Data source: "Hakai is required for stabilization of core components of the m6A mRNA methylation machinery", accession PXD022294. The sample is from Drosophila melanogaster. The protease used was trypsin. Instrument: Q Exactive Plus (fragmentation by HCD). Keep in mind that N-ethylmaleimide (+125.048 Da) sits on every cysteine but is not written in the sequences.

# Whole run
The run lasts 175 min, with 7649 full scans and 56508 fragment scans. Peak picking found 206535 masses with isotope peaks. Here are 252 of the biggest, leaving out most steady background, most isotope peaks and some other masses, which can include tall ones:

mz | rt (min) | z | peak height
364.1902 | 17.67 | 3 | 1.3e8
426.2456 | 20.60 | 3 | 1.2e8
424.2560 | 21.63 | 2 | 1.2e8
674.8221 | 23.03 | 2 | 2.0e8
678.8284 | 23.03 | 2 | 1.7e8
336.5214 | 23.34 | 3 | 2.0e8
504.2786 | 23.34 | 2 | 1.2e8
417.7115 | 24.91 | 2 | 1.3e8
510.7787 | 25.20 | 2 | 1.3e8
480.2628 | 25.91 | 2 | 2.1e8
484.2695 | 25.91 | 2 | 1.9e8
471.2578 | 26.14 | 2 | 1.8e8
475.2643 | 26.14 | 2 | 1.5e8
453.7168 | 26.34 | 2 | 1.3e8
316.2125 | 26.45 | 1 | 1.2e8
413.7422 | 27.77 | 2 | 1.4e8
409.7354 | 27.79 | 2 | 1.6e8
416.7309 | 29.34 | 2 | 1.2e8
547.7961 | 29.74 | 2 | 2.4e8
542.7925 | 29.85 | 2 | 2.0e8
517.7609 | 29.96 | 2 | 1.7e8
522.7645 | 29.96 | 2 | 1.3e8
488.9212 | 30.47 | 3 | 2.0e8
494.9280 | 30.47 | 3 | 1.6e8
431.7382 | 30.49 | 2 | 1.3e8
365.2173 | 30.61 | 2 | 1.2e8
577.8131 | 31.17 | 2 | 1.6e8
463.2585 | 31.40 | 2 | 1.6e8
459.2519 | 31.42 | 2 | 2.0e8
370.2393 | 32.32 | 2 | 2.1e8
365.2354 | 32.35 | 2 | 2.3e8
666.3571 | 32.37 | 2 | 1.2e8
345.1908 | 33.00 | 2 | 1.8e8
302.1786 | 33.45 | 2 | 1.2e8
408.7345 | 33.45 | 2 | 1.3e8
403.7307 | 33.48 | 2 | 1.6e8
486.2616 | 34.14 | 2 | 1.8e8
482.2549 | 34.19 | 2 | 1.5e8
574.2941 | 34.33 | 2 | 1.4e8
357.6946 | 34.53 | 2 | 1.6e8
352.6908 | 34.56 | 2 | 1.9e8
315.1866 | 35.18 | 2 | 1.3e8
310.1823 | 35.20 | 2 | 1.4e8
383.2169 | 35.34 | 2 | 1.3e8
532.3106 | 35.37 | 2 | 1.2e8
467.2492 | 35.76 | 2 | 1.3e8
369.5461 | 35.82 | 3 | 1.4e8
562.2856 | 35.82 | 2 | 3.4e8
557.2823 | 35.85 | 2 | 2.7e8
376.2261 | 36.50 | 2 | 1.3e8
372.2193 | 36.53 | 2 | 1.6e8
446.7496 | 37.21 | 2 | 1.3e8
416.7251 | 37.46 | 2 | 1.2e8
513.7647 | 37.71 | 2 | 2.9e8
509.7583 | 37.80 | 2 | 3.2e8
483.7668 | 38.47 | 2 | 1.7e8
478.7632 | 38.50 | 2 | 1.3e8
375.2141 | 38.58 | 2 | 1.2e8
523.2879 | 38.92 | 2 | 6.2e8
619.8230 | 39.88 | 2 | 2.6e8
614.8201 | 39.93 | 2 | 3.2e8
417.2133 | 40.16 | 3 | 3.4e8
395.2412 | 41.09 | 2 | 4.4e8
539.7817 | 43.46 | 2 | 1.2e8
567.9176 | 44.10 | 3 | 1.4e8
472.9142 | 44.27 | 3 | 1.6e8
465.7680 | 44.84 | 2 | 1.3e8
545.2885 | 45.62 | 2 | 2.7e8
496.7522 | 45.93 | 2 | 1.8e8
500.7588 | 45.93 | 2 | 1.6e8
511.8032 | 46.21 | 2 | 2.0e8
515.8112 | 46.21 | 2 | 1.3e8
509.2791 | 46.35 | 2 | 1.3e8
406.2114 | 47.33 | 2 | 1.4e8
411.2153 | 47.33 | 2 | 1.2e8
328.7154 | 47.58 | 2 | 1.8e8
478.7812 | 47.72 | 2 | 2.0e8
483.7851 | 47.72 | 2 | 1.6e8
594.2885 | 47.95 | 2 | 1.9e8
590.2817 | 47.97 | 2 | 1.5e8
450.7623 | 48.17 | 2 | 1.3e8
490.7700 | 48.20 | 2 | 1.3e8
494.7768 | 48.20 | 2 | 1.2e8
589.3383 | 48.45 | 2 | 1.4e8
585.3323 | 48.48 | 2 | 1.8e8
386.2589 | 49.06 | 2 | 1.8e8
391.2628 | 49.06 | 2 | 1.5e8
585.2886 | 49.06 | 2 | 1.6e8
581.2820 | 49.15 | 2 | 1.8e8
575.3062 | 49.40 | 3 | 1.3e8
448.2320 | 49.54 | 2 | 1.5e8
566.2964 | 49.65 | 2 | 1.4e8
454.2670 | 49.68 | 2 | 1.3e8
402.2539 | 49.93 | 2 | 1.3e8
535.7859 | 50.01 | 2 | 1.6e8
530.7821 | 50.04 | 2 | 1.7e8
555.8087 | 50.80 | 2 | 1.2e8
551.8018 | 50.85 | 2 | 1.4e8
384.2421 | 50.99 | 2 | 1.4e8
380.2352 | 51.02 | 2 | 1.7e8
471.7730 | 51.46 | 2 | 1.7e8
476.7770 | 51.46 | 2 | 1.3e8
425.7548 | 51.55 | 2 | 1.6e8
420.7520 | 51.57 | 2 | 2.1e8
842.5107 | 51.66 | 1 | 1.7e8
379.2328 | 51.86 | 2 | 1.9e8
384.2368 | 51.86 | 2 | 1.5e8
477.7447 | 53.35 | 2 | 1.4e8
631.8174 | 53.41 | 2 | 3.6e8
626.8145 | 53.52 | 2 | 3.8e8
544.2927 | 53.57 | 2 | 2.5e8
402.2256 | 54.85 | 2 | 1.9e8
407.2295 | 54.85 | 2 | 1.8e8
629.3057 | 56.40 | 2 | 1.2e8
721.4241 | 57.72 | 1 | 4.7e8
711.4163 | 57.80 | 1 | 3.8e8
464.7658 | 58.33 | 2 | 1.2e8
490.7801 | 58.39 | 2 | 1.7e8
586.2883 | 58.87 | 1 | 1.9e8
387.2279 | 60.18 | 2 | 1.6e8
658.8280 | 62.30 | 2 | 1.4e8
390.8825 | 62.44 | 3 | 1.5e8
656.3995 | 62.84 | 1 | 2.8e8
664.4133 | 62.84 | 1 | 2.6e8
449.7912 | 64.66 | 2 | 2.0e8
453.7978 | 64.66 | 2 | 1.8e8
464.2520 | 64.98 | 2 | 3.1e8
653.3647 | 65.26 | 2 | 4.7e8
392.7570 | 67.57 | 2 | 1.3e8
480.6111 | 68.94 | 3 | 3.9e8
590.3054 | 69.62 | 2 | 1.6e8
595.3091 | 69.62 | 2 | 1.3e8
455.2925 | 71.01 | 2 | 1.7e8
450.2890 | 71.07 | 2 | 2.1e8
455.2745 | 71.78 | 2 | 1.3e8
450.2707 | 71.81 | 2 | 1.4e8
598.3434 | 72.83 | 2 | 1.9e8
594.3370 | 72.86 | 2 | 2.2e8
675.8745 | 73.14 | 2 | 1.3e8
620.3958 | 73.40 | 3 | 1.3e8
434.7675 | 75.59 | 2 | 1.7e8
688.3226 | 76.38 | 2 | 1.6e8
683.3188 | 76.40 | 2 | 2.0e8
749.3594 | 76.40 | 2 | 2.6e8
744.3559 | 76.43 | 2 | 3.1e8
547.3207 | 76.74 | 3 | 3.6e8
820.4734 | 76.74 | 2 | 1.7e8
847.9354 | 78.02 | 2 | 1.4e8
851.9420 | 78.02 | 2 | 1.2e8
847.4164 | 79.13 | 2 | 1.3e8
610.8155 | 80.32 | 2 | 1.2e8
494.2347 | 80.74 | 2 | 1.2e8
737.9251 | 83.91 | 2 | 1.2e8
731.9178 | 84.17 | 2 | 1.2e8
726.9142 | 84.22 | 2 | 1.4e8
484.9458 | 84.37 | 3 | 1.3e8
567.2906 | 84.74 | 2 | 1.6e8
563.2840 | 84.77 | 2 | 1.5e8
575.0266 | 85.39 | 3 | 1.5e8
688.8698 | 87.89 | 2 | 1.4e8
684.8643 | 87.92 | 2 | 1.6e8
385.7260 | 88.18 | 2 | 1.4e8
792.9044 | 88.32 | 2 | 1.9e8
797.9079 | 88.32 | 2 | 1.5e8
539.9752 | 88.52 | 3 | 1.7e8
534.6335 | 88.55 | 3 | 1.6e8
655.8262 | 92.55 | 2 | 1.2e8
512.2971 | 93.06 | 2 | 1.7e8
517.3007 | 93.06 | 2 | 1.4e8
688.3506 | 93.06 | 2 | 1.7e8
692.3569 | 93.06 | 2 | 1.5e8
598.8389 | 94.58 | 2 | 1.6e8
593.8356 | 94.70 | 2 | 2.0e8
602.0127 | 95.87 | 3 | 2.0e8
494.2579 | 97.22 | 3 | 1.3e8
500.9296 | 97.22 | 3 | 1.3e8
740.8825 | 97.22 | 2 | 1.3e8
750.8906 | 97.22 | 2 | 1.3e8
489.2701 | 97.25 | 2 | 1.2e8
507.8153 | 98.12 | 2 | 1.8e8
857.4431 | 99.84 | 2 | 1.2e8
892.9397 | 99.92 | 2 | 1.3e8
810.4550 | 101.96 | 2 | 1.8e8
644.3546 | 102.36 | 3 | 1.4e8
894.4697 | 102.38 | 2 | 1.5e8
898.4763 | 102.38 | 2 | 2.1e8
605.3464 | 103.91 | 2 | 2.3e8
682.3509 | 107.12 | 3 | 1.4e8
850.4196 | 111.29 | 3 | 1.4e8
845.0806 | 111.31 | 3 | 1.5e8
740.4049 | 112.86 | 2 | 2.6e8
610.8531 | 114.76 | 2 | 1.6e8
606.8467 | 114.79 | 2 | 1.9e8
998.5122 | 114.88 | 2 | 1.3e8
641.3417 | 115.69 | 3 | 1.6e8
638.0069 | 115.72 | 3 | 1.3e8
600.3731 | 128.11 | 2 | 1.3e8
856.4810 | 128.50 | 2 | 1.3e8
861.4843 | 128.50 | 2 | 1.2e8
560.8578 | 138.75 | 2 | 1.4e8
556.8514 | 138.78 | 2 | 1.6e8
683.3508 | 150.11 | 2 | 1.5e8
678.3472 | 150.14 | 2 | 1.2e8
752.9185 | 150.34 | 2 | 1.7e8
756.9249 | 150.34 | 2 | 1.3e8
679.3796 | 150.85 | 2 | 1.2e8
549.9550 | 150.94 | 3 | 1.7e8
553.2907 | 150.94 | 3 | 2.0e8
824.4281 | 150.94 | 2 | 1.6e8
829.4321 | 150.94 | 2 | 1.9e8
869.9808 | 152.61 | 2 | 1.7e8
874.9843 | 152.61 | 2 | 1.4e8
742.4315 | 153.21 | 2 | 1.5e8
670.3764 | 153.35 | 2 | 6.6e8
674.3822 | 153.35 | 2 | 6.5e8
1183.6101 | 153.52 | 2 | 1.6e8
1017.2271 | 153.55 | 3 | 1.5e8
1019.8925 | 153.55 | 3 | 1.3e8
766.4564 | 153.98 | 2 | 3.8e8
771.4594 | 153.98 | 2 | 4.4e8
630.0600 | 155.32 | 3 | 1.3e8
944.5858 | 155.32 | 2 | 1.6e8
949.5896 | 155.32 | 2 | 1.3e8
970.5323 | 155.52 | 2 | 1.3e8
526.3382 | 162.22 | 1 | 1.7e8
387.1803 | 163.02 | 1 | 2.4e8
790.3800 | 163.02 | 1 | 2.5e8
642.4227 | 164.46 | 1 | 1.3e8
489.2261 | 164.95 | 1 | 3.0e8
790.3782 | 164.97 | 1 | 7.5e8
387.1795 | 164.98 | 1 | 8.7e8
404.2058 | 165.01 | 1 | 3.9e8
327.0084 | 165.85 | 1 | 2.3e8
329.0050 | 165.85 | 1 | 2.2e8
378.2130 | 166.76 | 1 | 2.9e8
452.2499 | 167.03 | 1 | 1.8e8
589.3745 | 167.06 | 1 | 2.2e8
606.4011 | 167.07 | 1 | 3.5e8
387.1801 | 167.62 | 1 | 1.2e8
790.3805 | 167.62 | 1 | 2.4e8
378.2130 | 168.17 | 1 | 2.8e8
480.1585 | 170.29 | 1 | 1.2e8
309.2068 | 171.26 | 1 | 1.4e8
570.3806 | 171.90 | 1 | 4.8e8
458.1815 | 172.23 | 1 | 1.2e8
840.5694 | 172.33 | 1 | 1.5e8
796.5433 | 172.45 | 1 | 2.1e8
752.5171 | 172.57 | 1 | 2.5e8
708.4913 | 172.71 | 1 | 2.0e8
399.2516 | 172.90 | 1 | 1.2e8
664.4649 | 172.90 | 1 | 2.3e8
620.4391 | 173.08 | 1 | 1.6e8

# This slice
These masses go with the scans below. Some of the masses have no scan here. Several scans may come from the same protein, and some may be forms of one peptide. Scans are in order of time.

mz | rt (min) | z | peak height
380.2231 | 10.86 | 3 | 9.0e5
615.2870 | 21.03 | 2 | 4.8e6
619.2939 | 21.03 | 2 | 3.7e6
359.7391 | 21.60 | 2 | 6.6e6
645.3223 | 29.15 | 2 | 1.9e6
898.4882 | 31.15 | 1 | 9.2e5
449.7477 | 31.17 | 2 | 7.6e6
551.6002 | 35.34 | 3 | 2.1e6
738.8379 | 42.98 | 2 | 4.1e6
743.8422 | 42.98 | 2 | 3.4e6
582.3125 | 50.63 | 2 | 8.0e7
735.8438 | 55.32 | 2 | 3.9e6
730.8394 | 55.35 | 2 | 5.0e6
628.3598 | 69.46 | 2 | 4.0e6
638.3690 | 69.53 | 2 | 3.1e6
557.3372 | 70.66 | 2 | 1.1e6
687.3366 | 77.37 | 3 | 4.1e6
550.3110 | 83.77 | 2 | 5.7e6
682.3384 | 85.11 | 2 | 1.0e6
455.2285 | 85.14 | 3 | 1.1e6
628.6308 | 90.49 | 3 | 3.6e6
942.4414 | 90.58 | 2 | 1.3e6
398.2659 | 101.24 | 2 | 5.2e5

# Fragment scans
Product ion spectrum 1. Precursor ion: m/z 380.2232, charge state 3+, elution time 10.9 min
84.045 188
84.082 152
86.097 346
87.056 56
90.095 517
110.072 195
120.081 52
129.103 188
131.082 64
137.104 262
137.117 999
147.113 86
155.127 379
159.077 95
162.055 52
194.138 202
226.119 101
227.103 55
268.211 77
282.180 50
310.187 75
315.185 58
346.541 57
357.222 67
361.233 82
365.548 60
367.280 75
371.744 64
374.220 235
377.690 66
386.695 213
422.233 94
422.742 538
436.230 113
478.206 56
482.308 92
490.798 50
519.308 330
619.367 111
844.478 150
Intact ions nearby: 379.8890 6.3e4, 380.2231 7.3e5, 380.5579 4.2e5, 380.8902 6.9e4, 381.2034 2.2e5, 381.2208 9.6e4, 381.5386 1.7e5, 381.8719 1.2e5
Fragment matches: 155.127 y1 +K[Label:13C(6)15N(2)]; 268.211 y2 +L; 367.280 y3 +V; 482.308 y4 +D; 619.367 y5 +H; 310.187 y5^2; 374.220 y6^2 +Q; 844.478 y7 +P; 422.742 y7^2; 490.798 y8^2 +K[Label:13C(6)15N(2)]; 519.308 y9^2 +G; 346.541 y9^3; 159.077 b2 +TG; 386.695 b7^2; 436.230 b8^2 +V; 137.117 y1-H2O; 377.690 b7-H2O^2; 131.082 a2; 194.138 GK[Label:13C(6)15N(2)] internal; 226.119 PQ internal; 478.206 PQHD internal; 84.045 immonium Q-NH3; 86.097 immonium L/I; 110.072 immonium H
Best candidate: TGK[Label:13C(6)15N(2)]PQHDVLK[Label:13C(6)15N(2)] (0.99)
From: Serine/threonine-protein phosphatase 2B catalytic subunit 3 (CanA-14F, Q9VXF1)

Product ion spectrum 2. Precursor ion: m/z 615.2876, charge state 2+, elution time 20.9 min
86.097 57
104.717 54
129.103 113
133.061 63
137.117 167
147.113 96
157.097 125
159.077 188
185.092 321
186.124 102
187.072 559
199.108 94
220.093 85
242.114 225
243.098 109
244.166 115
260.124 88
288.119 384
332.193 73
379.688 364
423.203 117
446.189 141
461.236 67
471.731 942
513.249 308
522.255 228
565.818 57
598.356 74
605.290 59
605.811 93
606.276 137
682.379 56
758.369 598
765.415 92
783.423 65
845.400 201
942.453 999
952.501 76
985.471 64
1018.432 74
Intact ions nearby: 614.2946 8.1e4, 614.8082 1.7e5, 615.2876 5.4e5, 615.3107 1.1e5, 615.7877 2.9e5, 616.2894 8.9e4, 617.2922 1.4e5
Fragment matches: 147.113 y1 +K; 332.193 y3 +GQ; 461.236 y4 +E; 758.369 y7 +PAE; 379.688 y7^2; 845.400 y8 +S; 423.203 y8^2; 942.453 y9 +P; 471.731 y9^2; 522.255 y10^2 +T; 187.072 b2 +DA; 288.119 b3 +T; 129.103 y1-H2O; 513.249 y10-H2O^2; 159.077 a2; 260.124 a3; 606.276 prec-H2O^2; 157.097 PS-CO internal; 185.092 PS internal; 199.108 TP internal
Best candidate: DATPSPAEEGQK (0.99)
From: Serine/threonine-protein phosphatase 2B catalytic subunit 3 (CanA-14F, Q9VXF1)

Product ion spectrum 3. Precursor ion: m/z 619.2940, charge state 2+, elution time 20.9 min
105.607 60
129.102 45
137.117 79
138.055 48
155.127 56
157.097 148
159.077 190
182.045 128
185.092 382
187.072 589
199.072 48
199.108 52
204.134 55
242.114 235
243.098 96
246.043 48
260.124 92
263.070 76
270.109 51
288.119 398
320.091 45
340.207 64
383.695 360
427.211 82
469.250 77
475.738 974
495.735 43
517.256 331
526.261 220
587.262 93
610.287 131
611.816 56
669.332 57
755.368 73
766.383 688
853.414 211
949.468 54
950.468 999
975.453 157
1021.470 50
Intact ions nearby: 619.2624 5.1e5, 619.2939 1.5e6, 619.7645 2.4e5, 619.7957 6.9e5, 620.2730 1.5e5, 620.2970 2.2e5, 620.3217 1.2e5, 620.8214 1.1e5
Against scan 2, this peptide measures about 8.01 Da heavier. Recurring here: that scan's b2 and b3. Shifted by that mass, divided by the ion's charge: scan 2's y1 to 155.127, y3 to 340.207, y4 to 469.250, y7 to 766.383, y7^2 to 383.695.
Fragment matches: 155.127 y1 +K[Label:13C(6)15N(2)]; 340.207 y3 +GQ; 469.250 y4 +E; 669.332 y6 +AE; 766.383 y7 +P; 383.695 y7^2; 853.414 y8 +S; 427.211 y8^2; 950.468 y9 +P; 475.738 y9^2; 526.261 y10^2 +T; 187.072 b2 +DA; 288.119 b3 +T; 137.117 y1-H2O; 517.256 y10-H2O^2; 270.109 b3-H2O; 159.077 a2; 260.124 a3; 610.287 prec-H2O^2; 157.097 PS-CO internal; 185.092 PS internal; 199.108 TP internal
Best candidate: DATPSPAEEGQK[Label:13C(6)15N(2)] (0.99)
From: Serine/threonine-protein phosphatase 2B catalytic subunit 3 (CanA-14F, Q9VXF1)

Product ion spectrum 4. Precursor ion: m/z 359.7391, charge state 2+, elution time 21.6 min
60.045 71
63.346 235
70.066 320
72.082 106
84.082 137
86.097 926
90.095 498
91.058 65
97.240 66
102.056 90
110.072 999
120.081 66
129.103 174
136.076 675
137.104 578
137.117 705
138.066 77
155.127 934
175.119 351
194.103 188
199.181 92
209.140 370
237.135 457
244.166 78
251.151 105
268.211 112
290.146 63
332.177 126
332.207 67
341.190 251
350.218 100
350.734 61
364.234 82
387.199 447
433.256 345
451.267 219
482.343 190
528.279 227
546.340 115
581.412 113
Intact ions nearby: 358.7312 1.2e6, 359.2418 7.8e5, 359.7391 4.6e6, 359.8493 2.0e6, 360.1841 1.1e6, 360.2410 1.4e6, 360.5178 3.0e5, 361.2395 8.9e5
Fragment matches: none made
Best candidate: not identified

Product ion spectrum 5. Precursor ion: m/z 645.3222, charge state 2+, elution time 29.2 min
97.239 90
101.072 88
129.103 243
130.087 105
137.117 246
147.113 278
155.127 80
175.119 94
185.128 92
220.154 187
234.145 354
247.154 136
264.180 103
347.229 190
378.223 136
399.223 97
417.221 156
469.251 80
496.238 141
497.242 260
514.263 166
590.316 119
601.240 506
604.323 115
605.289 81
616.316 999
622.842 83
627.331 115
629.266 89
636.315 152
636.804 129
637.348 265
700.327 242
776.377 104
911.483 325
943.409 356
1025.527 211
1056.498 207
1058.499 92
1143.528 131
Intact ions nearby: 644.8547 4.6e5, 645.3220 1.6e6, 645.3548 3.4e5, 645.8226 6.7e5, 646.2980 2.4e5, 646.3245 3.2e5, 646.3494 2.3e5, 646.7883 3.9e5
Fragment matches: 147.113 y1 +K; 234.145 y2 +S; 347.229 y3 +L; 590.316 y5 +QD; 776.377 y7 +AD; 514.263 b4; 700.327 b6 +AD; 943.409 b8 +QD; 1056.498 b9 +L; 1143.528 b10 +S; 129.103 y1-H2O; 130.087 y1-NH3; 636.315 prec-H2O^2; 636.804 prec-NH3^2; 101.072 immonium Q
Best candidate: RLEDADQDLSK (0.99)
From: RE37092p (koko-RF, C6TP30)

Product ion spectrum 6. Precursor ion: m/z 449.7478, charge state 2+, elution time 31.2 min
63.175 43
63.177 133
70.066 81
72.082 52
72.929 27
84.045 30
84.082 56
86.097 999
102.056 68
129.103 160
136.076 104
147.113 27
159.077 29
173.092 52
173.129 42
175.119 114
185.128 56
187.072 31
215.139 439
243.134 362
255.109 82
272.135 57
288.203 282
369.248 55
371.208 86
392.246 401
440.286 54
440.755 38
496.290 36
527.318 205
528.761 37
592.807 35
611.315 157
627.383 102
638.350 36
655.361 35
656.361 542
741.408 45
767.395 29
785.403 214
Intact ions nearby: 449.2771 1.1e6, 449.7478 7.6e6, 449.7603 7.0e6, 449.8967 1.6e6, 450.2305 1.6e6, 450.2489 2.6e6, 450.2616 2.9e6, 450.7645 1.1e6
Fragment matches: 185.128 y1 +R[Label:13C(6)15N(4)]; 369.248 y3 +AL; 440.286 y4 +A; 527.318 y5 +S; 656.361 y6 +E; 785.403 y7 +E; 243.134 b2 +IE; 638.350 y6-H2O; 767.395 y7-H2O; 215.139 a2; 159.077 SA internal; 84.045 immonium E-H2O; 86.097 immonium L/I; 102.056 immonium E
Best candidate: IEESAALR[Label:13C(6)15N(4)] (0.99)
From: Serine/threonine-protein phosphatase 2B catalytic subunit 3 (CanA-14F, Q9VXF1)

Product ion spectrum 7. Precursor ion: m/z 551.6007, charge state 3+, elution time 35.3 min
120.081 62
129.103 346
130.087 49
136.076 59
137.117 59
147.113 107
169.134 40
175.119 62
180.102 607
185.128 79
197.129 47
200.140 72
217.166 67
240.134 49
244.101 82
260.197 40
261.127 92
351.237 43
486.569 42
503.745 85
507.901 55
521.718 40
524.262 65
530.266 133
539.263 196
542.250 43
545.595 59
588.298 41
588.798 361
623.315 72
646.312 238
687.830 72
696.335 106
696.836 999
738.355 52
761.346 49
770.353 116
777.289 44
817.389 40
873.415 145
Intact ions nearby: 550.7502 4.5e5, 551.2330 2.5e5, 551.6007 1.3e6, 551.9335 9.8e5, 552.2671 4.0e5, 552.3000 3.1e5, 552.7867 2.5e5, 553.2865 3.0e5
Fragment matches: 185.128 y1 +R[Label:13C(6)15N(4)]; 351.237 y2 +R[Label:13C(6)15N(4)]; 503.745 y8^2; 539.263 y9^2 +A; 588.798 y10^2 +V; 646.312 y11^2 +D; 696.836 y12^2 +T; 770.353 y13^2 +M[Oxidation]; 261.127 b2 +LM[Oxidation]; 687.830 y12-H2O^2; 738.355 y13-CH4SO^2; 761.346 y13-H2O^2; 197.129 b2-CH4SO; 530.266 prec-CH4SO^3; 545.595 prec-H2O^3
Best candidate: LM[Oxidation]TDVAGNPEEER[Label:13C(6)15N(4)]R[Label:13C(6)15N(4)] (0.99)
From: Brahma-associated protein of 60 kDa (Bap60, Q9VYG2)

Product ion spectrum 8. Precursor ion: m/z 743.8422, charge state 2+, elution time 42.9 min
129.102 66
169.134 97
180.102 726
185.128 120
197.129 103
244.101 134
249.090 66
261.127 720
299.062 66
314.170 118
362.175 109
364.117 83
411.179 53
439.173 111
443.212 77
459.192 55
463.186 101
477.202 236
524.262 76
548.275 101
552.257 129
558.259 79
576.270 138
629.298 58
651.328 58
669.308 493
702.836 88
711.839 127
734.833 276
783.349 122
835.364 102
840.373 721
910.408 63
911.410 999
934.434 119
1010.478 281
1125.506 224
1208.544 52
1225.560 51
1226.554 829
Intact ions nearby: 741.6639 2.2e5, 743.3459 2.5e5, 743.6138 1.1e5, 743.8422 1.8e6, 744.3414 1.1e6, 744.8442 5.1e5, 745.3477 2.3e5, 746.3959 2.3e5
Fragment matches: 185.128 y1 +R[Label:13C(6)15N(4)]; 314.170 y2 +E; 443.212 y3 +E; 669.308 y5 +PE; 783.349 y6 +N; 840.373 y7 +G; 911.410 y8 +A; 1010.478 y9 +V; 1125.506 y10 +D; 1226.554 y11 +T; 261.127 b2 +LM[Oxidation]; 362.175 b3 +T; 477.202 b4 +D; 576.270 b5 +V; 1208.544 y11-H2O; 197.129 b2-CH4SO; 459.192 b4-H2O; 558.259 b5-H2O; 629.298 b6-H2O; 548.275 a5; 711.839 prec-CH4SO^2; 734.833 prec-H2O^2; 249.090 M[Oxidation]T internal; 364.117 M[Oxidation]TD internal; 463.186 M[Oxidation]TDV internal
Best candidate: LM[Oxidation]TDVAGNPEEER[Label:13C(6)15N(4)] (0.99)
From: Brahma-associated protein of 60 kDa (Bap60, Q9VYG2)

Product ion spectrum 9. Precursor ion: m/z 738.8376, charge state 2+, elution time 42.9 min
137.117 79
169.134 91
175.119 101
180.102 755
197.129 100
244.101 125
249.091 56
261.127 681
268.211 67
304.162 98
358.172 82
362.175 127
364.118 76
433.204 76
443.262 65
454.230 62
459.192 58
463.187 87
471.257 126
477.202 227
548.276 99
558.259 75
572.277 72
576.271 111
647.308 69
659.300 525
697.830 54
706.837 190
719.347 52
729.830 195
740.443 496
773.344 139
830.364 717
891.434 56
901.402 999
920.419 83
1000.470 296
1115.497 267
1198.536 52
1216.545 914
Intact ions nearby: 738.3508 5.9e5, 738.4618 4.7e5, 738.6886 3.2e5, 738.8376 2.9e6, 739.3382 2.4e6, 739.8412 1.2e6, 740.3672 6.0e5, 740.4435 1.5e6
Relative to scan 8, the neutral mass is about 10.01 Da lighter. Shared peaks include scan 8's b2, b3, b4 and b5. Shifted by that mass: scan 8's y1 to 175.119, y2 to 304.162, y3 to 433.204, y5 to 659.300, y6 to 773.344.
Fragment matches: 175.119 y1 +R; 304.162 y2 +E; 433.204 y3 +E; 659.300 y5 +PE; 773.344 y6 +N; 830.364 y7 +G; 901.402 y8 +A; 1000.470 y9 +V; 1115.497 y10 +D; 1216.545 y11 +T; 261.127 b2 +LM[Oxidation]; 362.175 b3 +T; 477.202 b4 +D; 576.271 b5 +V; 647.308 b6 +A; 1198.536 y11-H2O; 197.129 b2-CH4SO; 459.192 b4-H2O; 548.276 a5; 706.837 prec-CH4SO^2; 729.830 prec-H2O^2; 249.091 M[Oxidation]T internal; 364.118 M[Oxidation]TD internal; 463.187 M[Oxidation]TDV internal
Best candidate: LM[Oxidation]TDVAGNPEEER (0.99)
From: Brahma-associated protein of 60 kDa (Bap60, Q9VYG2)

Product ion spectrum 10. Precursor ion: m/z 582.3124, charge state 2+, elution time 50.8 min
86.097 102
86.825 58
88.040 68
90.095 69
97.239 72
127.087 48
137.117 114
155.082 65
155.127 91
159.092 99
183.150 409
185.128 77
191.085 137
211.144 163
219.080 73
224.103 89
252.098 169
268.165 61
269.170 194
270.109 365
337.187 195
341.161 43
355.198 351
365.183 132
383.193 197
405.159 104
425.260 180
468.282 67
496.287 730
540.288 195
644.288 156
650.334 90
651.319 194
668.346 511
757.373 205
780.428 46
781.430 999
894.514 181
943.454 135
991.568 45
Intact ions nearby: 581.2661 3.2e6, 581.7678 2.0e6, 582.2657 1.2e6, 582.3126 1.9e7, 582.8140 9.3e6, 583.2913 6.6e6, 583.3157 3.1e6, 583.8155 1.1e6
Fragment matches: none made
Best candidate: unidentified

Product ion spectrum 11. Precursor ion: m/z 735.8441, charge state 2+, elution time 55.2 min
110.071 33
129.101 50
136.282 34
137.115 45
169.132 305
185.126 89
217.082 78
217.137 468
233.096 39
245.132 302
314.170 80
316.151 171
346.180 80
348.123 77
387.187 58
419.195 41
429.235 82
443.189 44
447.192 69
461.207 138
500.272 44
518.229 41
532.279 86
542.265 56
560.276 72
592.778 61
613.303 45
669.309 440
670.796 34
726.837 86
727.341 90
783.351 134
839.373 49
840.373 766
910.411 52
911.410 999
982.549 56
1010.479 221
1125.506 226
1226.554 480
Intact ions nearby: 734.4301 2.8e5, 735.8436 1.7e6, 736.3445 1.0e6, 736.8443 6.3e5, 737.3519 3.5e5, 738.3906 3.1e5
Compared with scan 8, the neutral mass is about 16.00 Da lighter. Recurring here: that scan's y2, y5, y6, y7, y8, y9, y10 and y11. Moved by the same mass: that scan's b2 to 245.132, b3 to 346.180, b4 to 461.207, b5 to 560.276.
Fragment matches: 185.126 y1 +R[Label:13C(6)15N(4)]; 314.170 y2 +E; 669.309 y5 +PEE; 783.351 y6 +N; 840.373 y7 +G; 911.410 y8 +A; 1010.479 y9 +V; 1125.506 y10 +D; 1226.554 y11 +T; 245.132 b2 +LM; 346.180 b3 +T; 461.207 b4 +D; 560.276 b5 +V; 542.265 b5-H2O; 613.303 b6-H2O; 217.137 a2; 532.279 a5; 726.837 prec-H2O^2; 217.082 TD internal; 233.096 MT internal; 316.151 TDV internal; 348.123 MTD internal; 387.187 TDVA internal; 447.192 MTDV internal; 727.341 prec-H2O^2 iso1
Best candidate: LMTDVAGNPEEER[Label:13C(6)15N(4)] (0.99)
From: Brahma-associated protein of 60 kDa (Bap60, Q9VYG2)

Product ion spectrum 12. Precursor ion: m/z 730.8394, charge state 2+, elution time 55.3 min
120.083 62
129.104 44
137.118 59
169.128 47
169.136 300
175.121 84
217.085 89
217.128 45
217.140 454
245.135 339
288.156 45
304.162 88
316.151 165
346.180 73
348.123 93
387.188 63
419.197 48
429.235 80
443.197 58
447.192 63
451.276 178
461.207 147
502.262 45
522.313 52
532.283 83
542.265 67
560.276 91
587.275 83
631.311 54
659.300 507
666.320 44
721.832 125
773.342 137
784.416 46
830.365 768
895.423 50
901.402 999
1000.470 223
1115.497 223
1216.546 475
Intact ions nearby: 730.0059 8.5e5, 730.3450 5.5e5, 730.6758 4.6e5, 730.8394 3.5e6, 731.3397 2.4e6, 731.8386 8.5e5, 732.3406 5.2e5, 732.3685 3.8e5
Relative to scan 11, the neutral mass is about 10.01 Da lighter. The peaks in common include that scan's b2, b3, b4 and b5. Moved by the same mass: scan 11's y1 to 175.121, y2 to 304.162, y5 to 659.300, y6 to 773.342, y7 to 830.365.
Fragment matches: 175.121 y1 +R; 304.162 y2 +E; 659.300 y5 +PEE; 773.342 y6 +N; 830.365 y7 +G; 901.402 y8 +A; 1000.470 y9 +V; 1115.497 y10 +D; 1216.546 y11 +T; 245.135 b2 +LM; 346.180 b3 +T; 461.207 b4 +D; 560.276 b5 +V; 631.311 b6 +A; 443.197 b4-H2O; 542.265 b5-H2O; 217.140 a2; 532.283 a5; 721.832 prec-H2O^2; 316.151 TDV internal; 348.123 MTD internal; 387.188 TDVA internal; 447.192 MTDV internal
Best candidate: LMTDVAGNPEEER (0.99)
From: Brahma-associated protein of 60 kDa (Bap60, Q9VYG2)

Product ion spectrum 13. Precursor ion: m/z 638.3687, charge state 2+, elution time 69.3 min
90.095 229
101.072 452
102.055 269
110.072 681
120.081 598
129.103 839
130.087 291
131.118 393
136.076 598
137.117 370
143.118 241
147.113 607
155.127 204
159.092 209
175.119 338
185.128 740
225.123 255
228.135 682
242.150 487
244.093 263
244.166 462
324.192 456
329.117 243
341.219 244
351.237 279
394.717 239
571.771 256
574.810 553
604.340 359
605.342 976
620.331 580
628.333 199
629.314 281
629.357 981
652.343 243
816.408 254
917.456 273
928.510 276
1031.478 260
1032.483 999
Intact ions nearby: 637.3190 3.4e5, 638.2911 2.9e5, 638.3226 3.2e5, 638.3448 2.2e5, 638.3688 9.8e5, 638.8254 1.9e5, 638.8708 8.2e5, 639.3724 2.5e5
Fragment matches: none made
Best candidate: none found

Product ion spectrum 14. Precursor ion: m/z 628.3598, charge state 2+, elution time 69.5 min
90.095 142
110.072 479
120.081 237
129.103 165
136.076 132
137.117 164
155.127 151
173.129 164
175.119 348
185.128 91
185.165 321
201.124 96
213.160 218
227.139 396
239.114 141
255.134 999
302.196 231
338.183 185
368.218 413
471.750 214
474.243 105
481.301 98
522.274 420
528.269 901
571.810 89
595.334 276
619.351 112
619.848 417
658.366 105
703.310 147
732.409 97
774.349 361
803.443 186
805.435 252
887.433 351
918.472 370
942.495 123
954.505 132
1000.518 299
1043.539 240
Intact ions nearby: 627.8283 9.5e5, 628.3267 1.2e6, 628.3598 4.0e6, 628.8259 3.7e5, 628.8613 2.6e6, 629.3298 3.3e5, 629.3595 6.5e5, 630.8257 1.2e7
Fragment matches: 175.119 y1 +R; 619.351 prec-H2O^2; 619.848 prec-NH3^2
Best candidate: RAELEQALGIR (0.60)
From: Brahma-associated protein of 60 kDa (Bap60, Q9VYG2), if the peptide is right

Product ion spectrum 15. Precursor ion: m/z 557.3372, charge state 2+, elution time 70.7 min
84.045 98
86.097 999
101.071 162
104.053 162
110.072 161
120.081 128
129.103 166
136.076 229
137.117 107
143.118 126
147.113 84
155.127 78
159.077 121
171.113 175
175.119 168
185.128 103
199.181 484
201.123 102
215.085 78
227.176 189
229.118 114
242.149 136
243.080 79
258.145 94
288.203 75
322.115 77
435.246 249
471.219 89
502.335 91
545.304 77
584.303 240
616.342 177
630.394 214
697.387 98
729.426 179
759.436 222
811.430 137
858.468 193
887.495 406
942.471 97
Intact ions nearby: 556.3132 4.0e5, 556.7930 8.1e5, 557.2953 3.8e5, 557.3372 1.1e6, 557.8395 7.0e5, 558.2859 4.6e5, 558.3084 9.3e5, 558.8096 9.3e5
Fragment matches: 175.119 y1 +R; 288.203 y2 +L; 502.335 y4 +TL; 630.394 y6 +GA; 759.436 y7 +E; 887.495 y8 +Q; 227.176 b2 +II; 435.246 y8-H2O^2; 199.181 a2; 242.149 IQ internal; 84.045 immonium E-H2O; 86.097 immonium L/I; 101.071 immonium Q
Best candidate: IIQEGATLLR (0.99)
From: Serine/threonine-protein phosphatase 2B catalytic subunit 3 (CanA-14F, Q9VXF1)

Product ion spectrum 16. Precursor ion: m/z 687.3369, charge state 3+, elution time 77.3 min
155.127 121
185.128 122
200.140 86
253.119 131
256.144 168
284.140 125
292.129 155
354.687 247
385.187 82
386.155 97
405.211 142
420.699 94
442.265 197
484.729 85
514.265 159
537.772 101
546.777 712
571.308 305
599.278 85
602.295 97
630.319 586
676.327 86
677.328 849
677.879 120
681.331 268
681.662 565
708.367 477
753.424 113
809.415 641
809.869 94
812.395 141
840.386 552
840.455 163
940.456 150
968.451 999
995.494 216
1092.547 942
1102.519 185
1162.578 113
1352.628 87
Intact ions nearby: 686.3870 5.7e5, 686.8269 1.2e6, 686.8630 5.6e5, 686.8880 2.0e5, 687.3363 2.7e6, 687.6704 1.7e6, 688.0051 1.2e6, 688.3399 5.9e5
Fragment matches: 185.128 y1 +R[Label:13C(6)15N(4)]; 442.265 y4 +AVS; 571.308 y5 +E; 708.367 y6 +H; 354.687 y6^2; 809.415 y7 +T; 405.211 y7^2; 995.494 y8 +W; 1092.547 y9 +P; 546.777 y9^2; 514.265 b4; 677.328 b5 +Y; 840.386 b6 +Y; 420.699 b6^2; 968.451 b7 +Q; 484.729 b7^2; 1352.628 b10 +PWT; 809.869 b12^2 +HE; 537.772 y9-H2O^2; 602.295 y10-NH3^2; 812.395 a6; 940.456 a7; 681.331 prec-H2O^3; 681.662 prec-NH3^3; 256.144 PW-CO internal; 284.140 PW internal; 292.129 YQ internal; 385.187 PWT internal
Best candidate: R[Label:13C(6)15N(4)]AEFYYQPWTHEAVSR[Label:13C(6)15N(4)] (0.99)
From: Brahma-associated protein of 60 kDa (Bap60, Q9VYG2)

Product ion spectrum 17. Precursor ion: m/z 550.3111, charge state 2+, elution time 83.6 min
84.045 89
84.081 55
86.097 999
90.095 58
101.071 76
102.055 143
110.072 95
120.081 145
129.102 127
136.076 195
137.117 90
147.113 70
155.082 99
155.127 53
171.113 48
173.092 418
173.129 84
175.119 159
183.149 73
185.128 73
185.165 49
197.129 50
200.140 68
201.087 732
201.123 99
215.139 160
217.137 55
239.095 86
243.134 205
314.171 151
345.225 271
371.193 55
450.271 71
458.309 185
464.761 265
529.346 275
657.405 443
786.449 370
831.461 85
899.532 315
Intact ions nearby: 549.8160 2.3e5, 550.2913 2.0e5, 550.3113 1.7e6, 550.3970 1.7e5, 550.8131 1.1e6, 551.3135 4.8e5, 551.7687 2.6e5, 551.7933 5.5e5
Fragment matches: 175.119 y1 +R; 345.225 y3 +GI; 458.309 y4 +L; 529.346 y5 +A; 657.405 y6 +Q; 786.449 y7 +E; 899.532 y8 +L; 450.271 y8^2; 201.087 b2 +AE; 314.171 b3 +L; 173.092 a2; 171.113 LG internal; 185.128 AL internal; 215.139 EL-CO internal; 243.134 EL internal; 371.193 LEQ internal; 84.045 immonium E-H2O; 86.097 immonium L/I; 101.071 immonium Q; 102.055 immonium E
Best candidate: AELEQALGIR (0.99)
From: Brahma-associated protein of 60 kDa (Bap60, Q9VYG2)

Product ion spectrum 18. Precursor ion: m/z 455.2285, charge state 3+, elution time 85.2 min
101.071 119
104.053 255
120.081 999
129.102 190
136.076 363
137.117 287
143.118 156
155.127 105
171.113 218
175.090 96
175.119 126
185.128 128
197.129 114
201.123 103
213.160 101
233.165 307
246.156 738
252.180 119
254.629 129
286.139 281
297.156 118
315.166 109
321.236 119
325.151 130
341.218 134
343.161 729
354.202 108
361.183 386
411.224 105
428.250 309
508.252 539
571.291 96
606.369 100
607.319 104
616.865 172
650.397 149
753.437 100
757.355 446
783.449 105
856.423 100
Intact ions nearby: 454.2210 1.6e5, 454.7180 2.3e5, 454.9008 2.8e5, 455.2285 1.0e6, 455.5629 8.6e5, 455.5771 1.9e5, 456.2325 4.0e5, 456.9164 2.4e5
Fragment matches: 175.119 y1 +R; 246.156 y2 +A; 361.183 y3 +D; 508.252 y4 +F; 254.629 y4^2; 607.319 y5 +V; 571.291 b4; 757.355 b6 +AD; 856.423 b7 +V; 286.139 ADV internal; 120.081 immonium F
Best candidate: KLTCADVFDAR (0.99)
From: Serine/threonine-protein phosphatase 2B catalytic subunit 3 (CanA-14F, Q9VXF1)

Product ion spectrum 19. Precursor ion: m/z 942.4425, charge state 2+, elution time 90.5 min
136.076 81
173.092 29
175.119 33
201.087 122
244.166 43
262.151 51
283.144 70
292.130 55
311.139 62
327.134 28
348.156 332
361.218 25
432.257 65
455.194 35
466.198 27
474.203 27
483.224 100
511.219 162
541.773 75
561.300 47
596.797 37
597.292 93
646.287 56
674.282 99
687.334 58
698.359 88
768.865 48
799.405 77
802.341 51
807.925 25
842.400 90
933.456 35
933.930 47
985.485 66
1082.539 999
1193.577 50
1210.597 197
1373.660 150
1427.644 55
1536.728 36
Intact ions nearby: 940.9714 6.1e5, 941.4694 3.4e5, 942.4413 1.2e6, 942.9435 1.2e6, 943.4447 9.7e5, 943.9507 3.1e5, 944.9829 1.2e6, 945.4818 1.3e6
Fragment matches: 175.119 y1 +R; 262.151 y2 +S; 361.218 y3 +V; 432.257 y4 +A; 561.300 y5 +E; 698.359 y6 +H; 799.405 y7 +T; 985.485 y8 +W; 1082.539 y9 +P; 541.773 y9^2; 1210.597 y10 +Q; 1373.660 y11 +Y; 687.334 y11^2; 1536.728 y12 +Y; 768.865 y12^2; 842.400 y13^2 +F; 201.087 b2 +AE; 348.156 b3 +F; 511.219 b4 +Y; 674.282 b5 +Y; 802.341 b6 +Q; 1193.577 y10-NH3; 596.797 y10-H2O^2; 597.292 y10-NH3^2; 173.092 a2; 483.224 a4; 646.287 a5; 933.930 prec-NH3^2; 283.144 FY-CO internal; 292.130 YQ internal; 311.139 FY internal; 327.134 YY internal; 455.194 YYQ internal; 474.203 FYY internal; 136.076 immonium Y
Best candidate: AEFYYQPWTHEAVSR (0.99)
From: Brahma-associated protein of 60 kDa (Bap60, Q9VYG2)

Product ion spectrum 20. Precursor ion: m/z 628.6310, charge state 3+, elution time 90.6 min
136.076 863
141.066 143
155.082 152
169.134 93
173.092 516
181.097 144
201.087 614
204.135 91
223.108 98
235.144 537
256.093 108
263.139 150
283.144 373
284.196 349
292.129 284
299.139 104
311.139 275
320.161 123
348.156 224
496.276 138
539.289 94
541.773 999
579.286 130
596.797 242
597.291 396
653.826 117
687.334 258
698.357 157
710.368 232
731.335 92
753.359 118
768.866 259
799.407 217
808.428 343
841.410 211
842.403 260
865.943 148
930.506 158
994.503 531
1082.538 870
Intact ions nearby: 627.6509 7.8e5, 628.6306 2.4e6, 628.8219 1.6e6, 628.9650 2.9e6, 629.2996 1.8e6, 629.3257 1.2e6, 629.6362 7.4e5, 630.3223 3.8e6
The same neutral mass as scan 19, in a different charge state and at about the same time. Recurring here: scan 19's b3, y6, y7, y9, y9^2, y11^2, y12^2 and y13^2.
Fragment matches: 698.357 y6; 799.407 y7 +T; 1082.538 y9 +PW; 541.773 y9^2; 687.334 y11^2 +YQ; 768.866 y12^2 +Y; 842.403 y13^2 +F; 201.087 b2 +AE; 348.156 b3 +F; 596.797 y10-H2O^2; 597.291 y10-NH3^2; 173.092 a2; 320.161 a3; 283.144 FY-CO internal; 292.129 YQ internal; 311.139 FY internal; 136.076 immonium Y
Best candidate: AEFYYQPWTHEAVSR (0.90)
From: Brahma-associated protein of 60 kDa (Bap60, Q9VYG2)

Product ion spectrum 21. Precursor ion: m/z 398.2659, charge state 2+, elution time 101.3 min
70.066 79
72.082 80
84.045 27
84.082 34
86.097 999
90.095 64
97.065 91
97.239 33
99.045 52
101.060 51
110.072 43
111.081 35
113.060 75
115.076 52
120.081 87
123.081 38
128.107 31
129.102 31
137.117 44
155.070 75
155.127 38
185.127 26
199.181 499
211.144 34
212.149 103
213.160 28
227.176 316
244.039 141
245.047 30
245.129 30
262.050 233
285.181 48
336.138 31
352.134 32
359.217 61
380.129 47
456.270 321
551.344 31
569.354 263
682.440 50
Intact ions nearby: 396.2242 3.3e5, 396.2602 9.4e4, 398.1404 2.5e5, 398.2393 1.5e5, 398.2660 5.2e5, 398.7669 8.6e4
Fragment matches: 155.127 y1 +K[Label:13C(6)15N(2)]; 212.149 y2 +G; 359.217 y3 +F; 456.270 y4 +P; 569.354 y5 +L; 285.181 y5^2; 682.440 y6 +L; 227.176 b2 +LL; 137.117 y1-H2O; 199.181 a2; 211.144 LP internal; 245.129 PF internal; 70.066 immonium P; 86.097 immonium L/I; 120.081 immonium F
Best candidate: LLLPFGK[Label:13C(6)15N(2)] (0.99)
From: Slo-interacting protein 1 (Slip1, Q8MR31) (or a close relative)

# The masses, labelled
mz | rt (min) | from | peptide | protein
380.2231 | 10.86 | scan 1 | TGK[Label:13C(6)15N(2)]PQHDVLK[Label:13C(6)15N(2)] | CanA-14F
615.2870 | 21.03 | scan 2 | DATPSPAEEGQK | CanA-14F
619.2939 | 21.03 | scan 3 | DATPSPAEEGQK[Label:13C(6)15N(2)] | CanA-14F
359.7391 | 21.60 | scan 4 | not assigned | -
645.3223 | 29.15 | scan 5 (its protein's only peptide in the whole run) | RLEDADQDLSK | koko-RF (rests on one peptide)
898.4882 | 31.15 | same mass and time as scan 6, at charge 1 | IEESAALR[Label:13C(6)15N(4)] | CanA-14F
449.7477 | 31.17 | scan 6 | IEESAALR[Label:13C(6)15N(4)] | CanA-14F
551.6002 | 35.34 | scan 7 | LM[Oxidation]TDVAGNPEEER[Label:13C(6)15N(4)]R[Label:13C(6)15N(4)] | Bap60
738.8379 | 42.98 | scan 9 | LM[Oxidation]TDVAGNPEEER | Bap60
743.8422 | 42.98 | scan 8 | LM[Oxidation]TDVAGNPEEER[Label:13C(6)15N(4)] | Bap60
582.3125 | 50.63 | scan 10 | not assigned | -
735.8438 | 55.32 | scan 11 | LMTDVAGNPEEER[Label:13C(6)15N(4)] | Bap60
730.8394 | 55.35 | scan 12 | LMTDVAGNPEEER | Bap60
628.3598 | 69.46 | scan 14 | RAELEQALGIR (uncertain) | Bap60, if the peptide is right
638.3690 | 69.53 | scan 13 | not assigned | -
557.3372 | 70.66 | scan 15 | IIQEGATLLR | CanA-14F
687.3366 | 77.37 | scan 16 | R[Label:13C(6)15N(4)]AEFYYQPWTHEAVSR[Label:13C(6)15N(4)] | Bap60
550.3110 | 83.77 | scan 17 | AELEQALGIR | Bap60
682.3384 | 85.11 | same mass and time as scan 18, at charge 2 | KLTCADVFDAR | CanA-14F
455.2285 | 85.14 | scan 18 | KLTCADVFDAR | CanA-14F
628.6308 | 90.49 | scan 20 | AEFYYQPWTHEAVSR | Bap60
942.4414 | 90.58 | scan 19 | AEFYYQPWTHEAVSR | Bap60
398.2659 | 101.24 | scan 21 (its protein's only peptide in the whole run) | LLLPFGK[Label:13C(6)15N(2)] | Slip1 (or a close relative) (rests on one peptide)

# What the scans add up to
- Scans 1, 2, 3, 6, 15 and 18: 5 peptides of Serine/threonine-protein phosphatase 2B catalytic subunit 3 (CanA-14F, Q9VXF1). These scans cover residues 101-121, 130-147 and 554-565 of its 584 residues.
- Scans 7, 8, 9, 11, 12, 16, 17, 19 and 20: 5 peptides of Brahma-associated protein of 60 kDa (Bap60, Q9VYG2). These scans cover residues 465-493 and 504-513 of its 515 residues. Scan 14 may belong here too.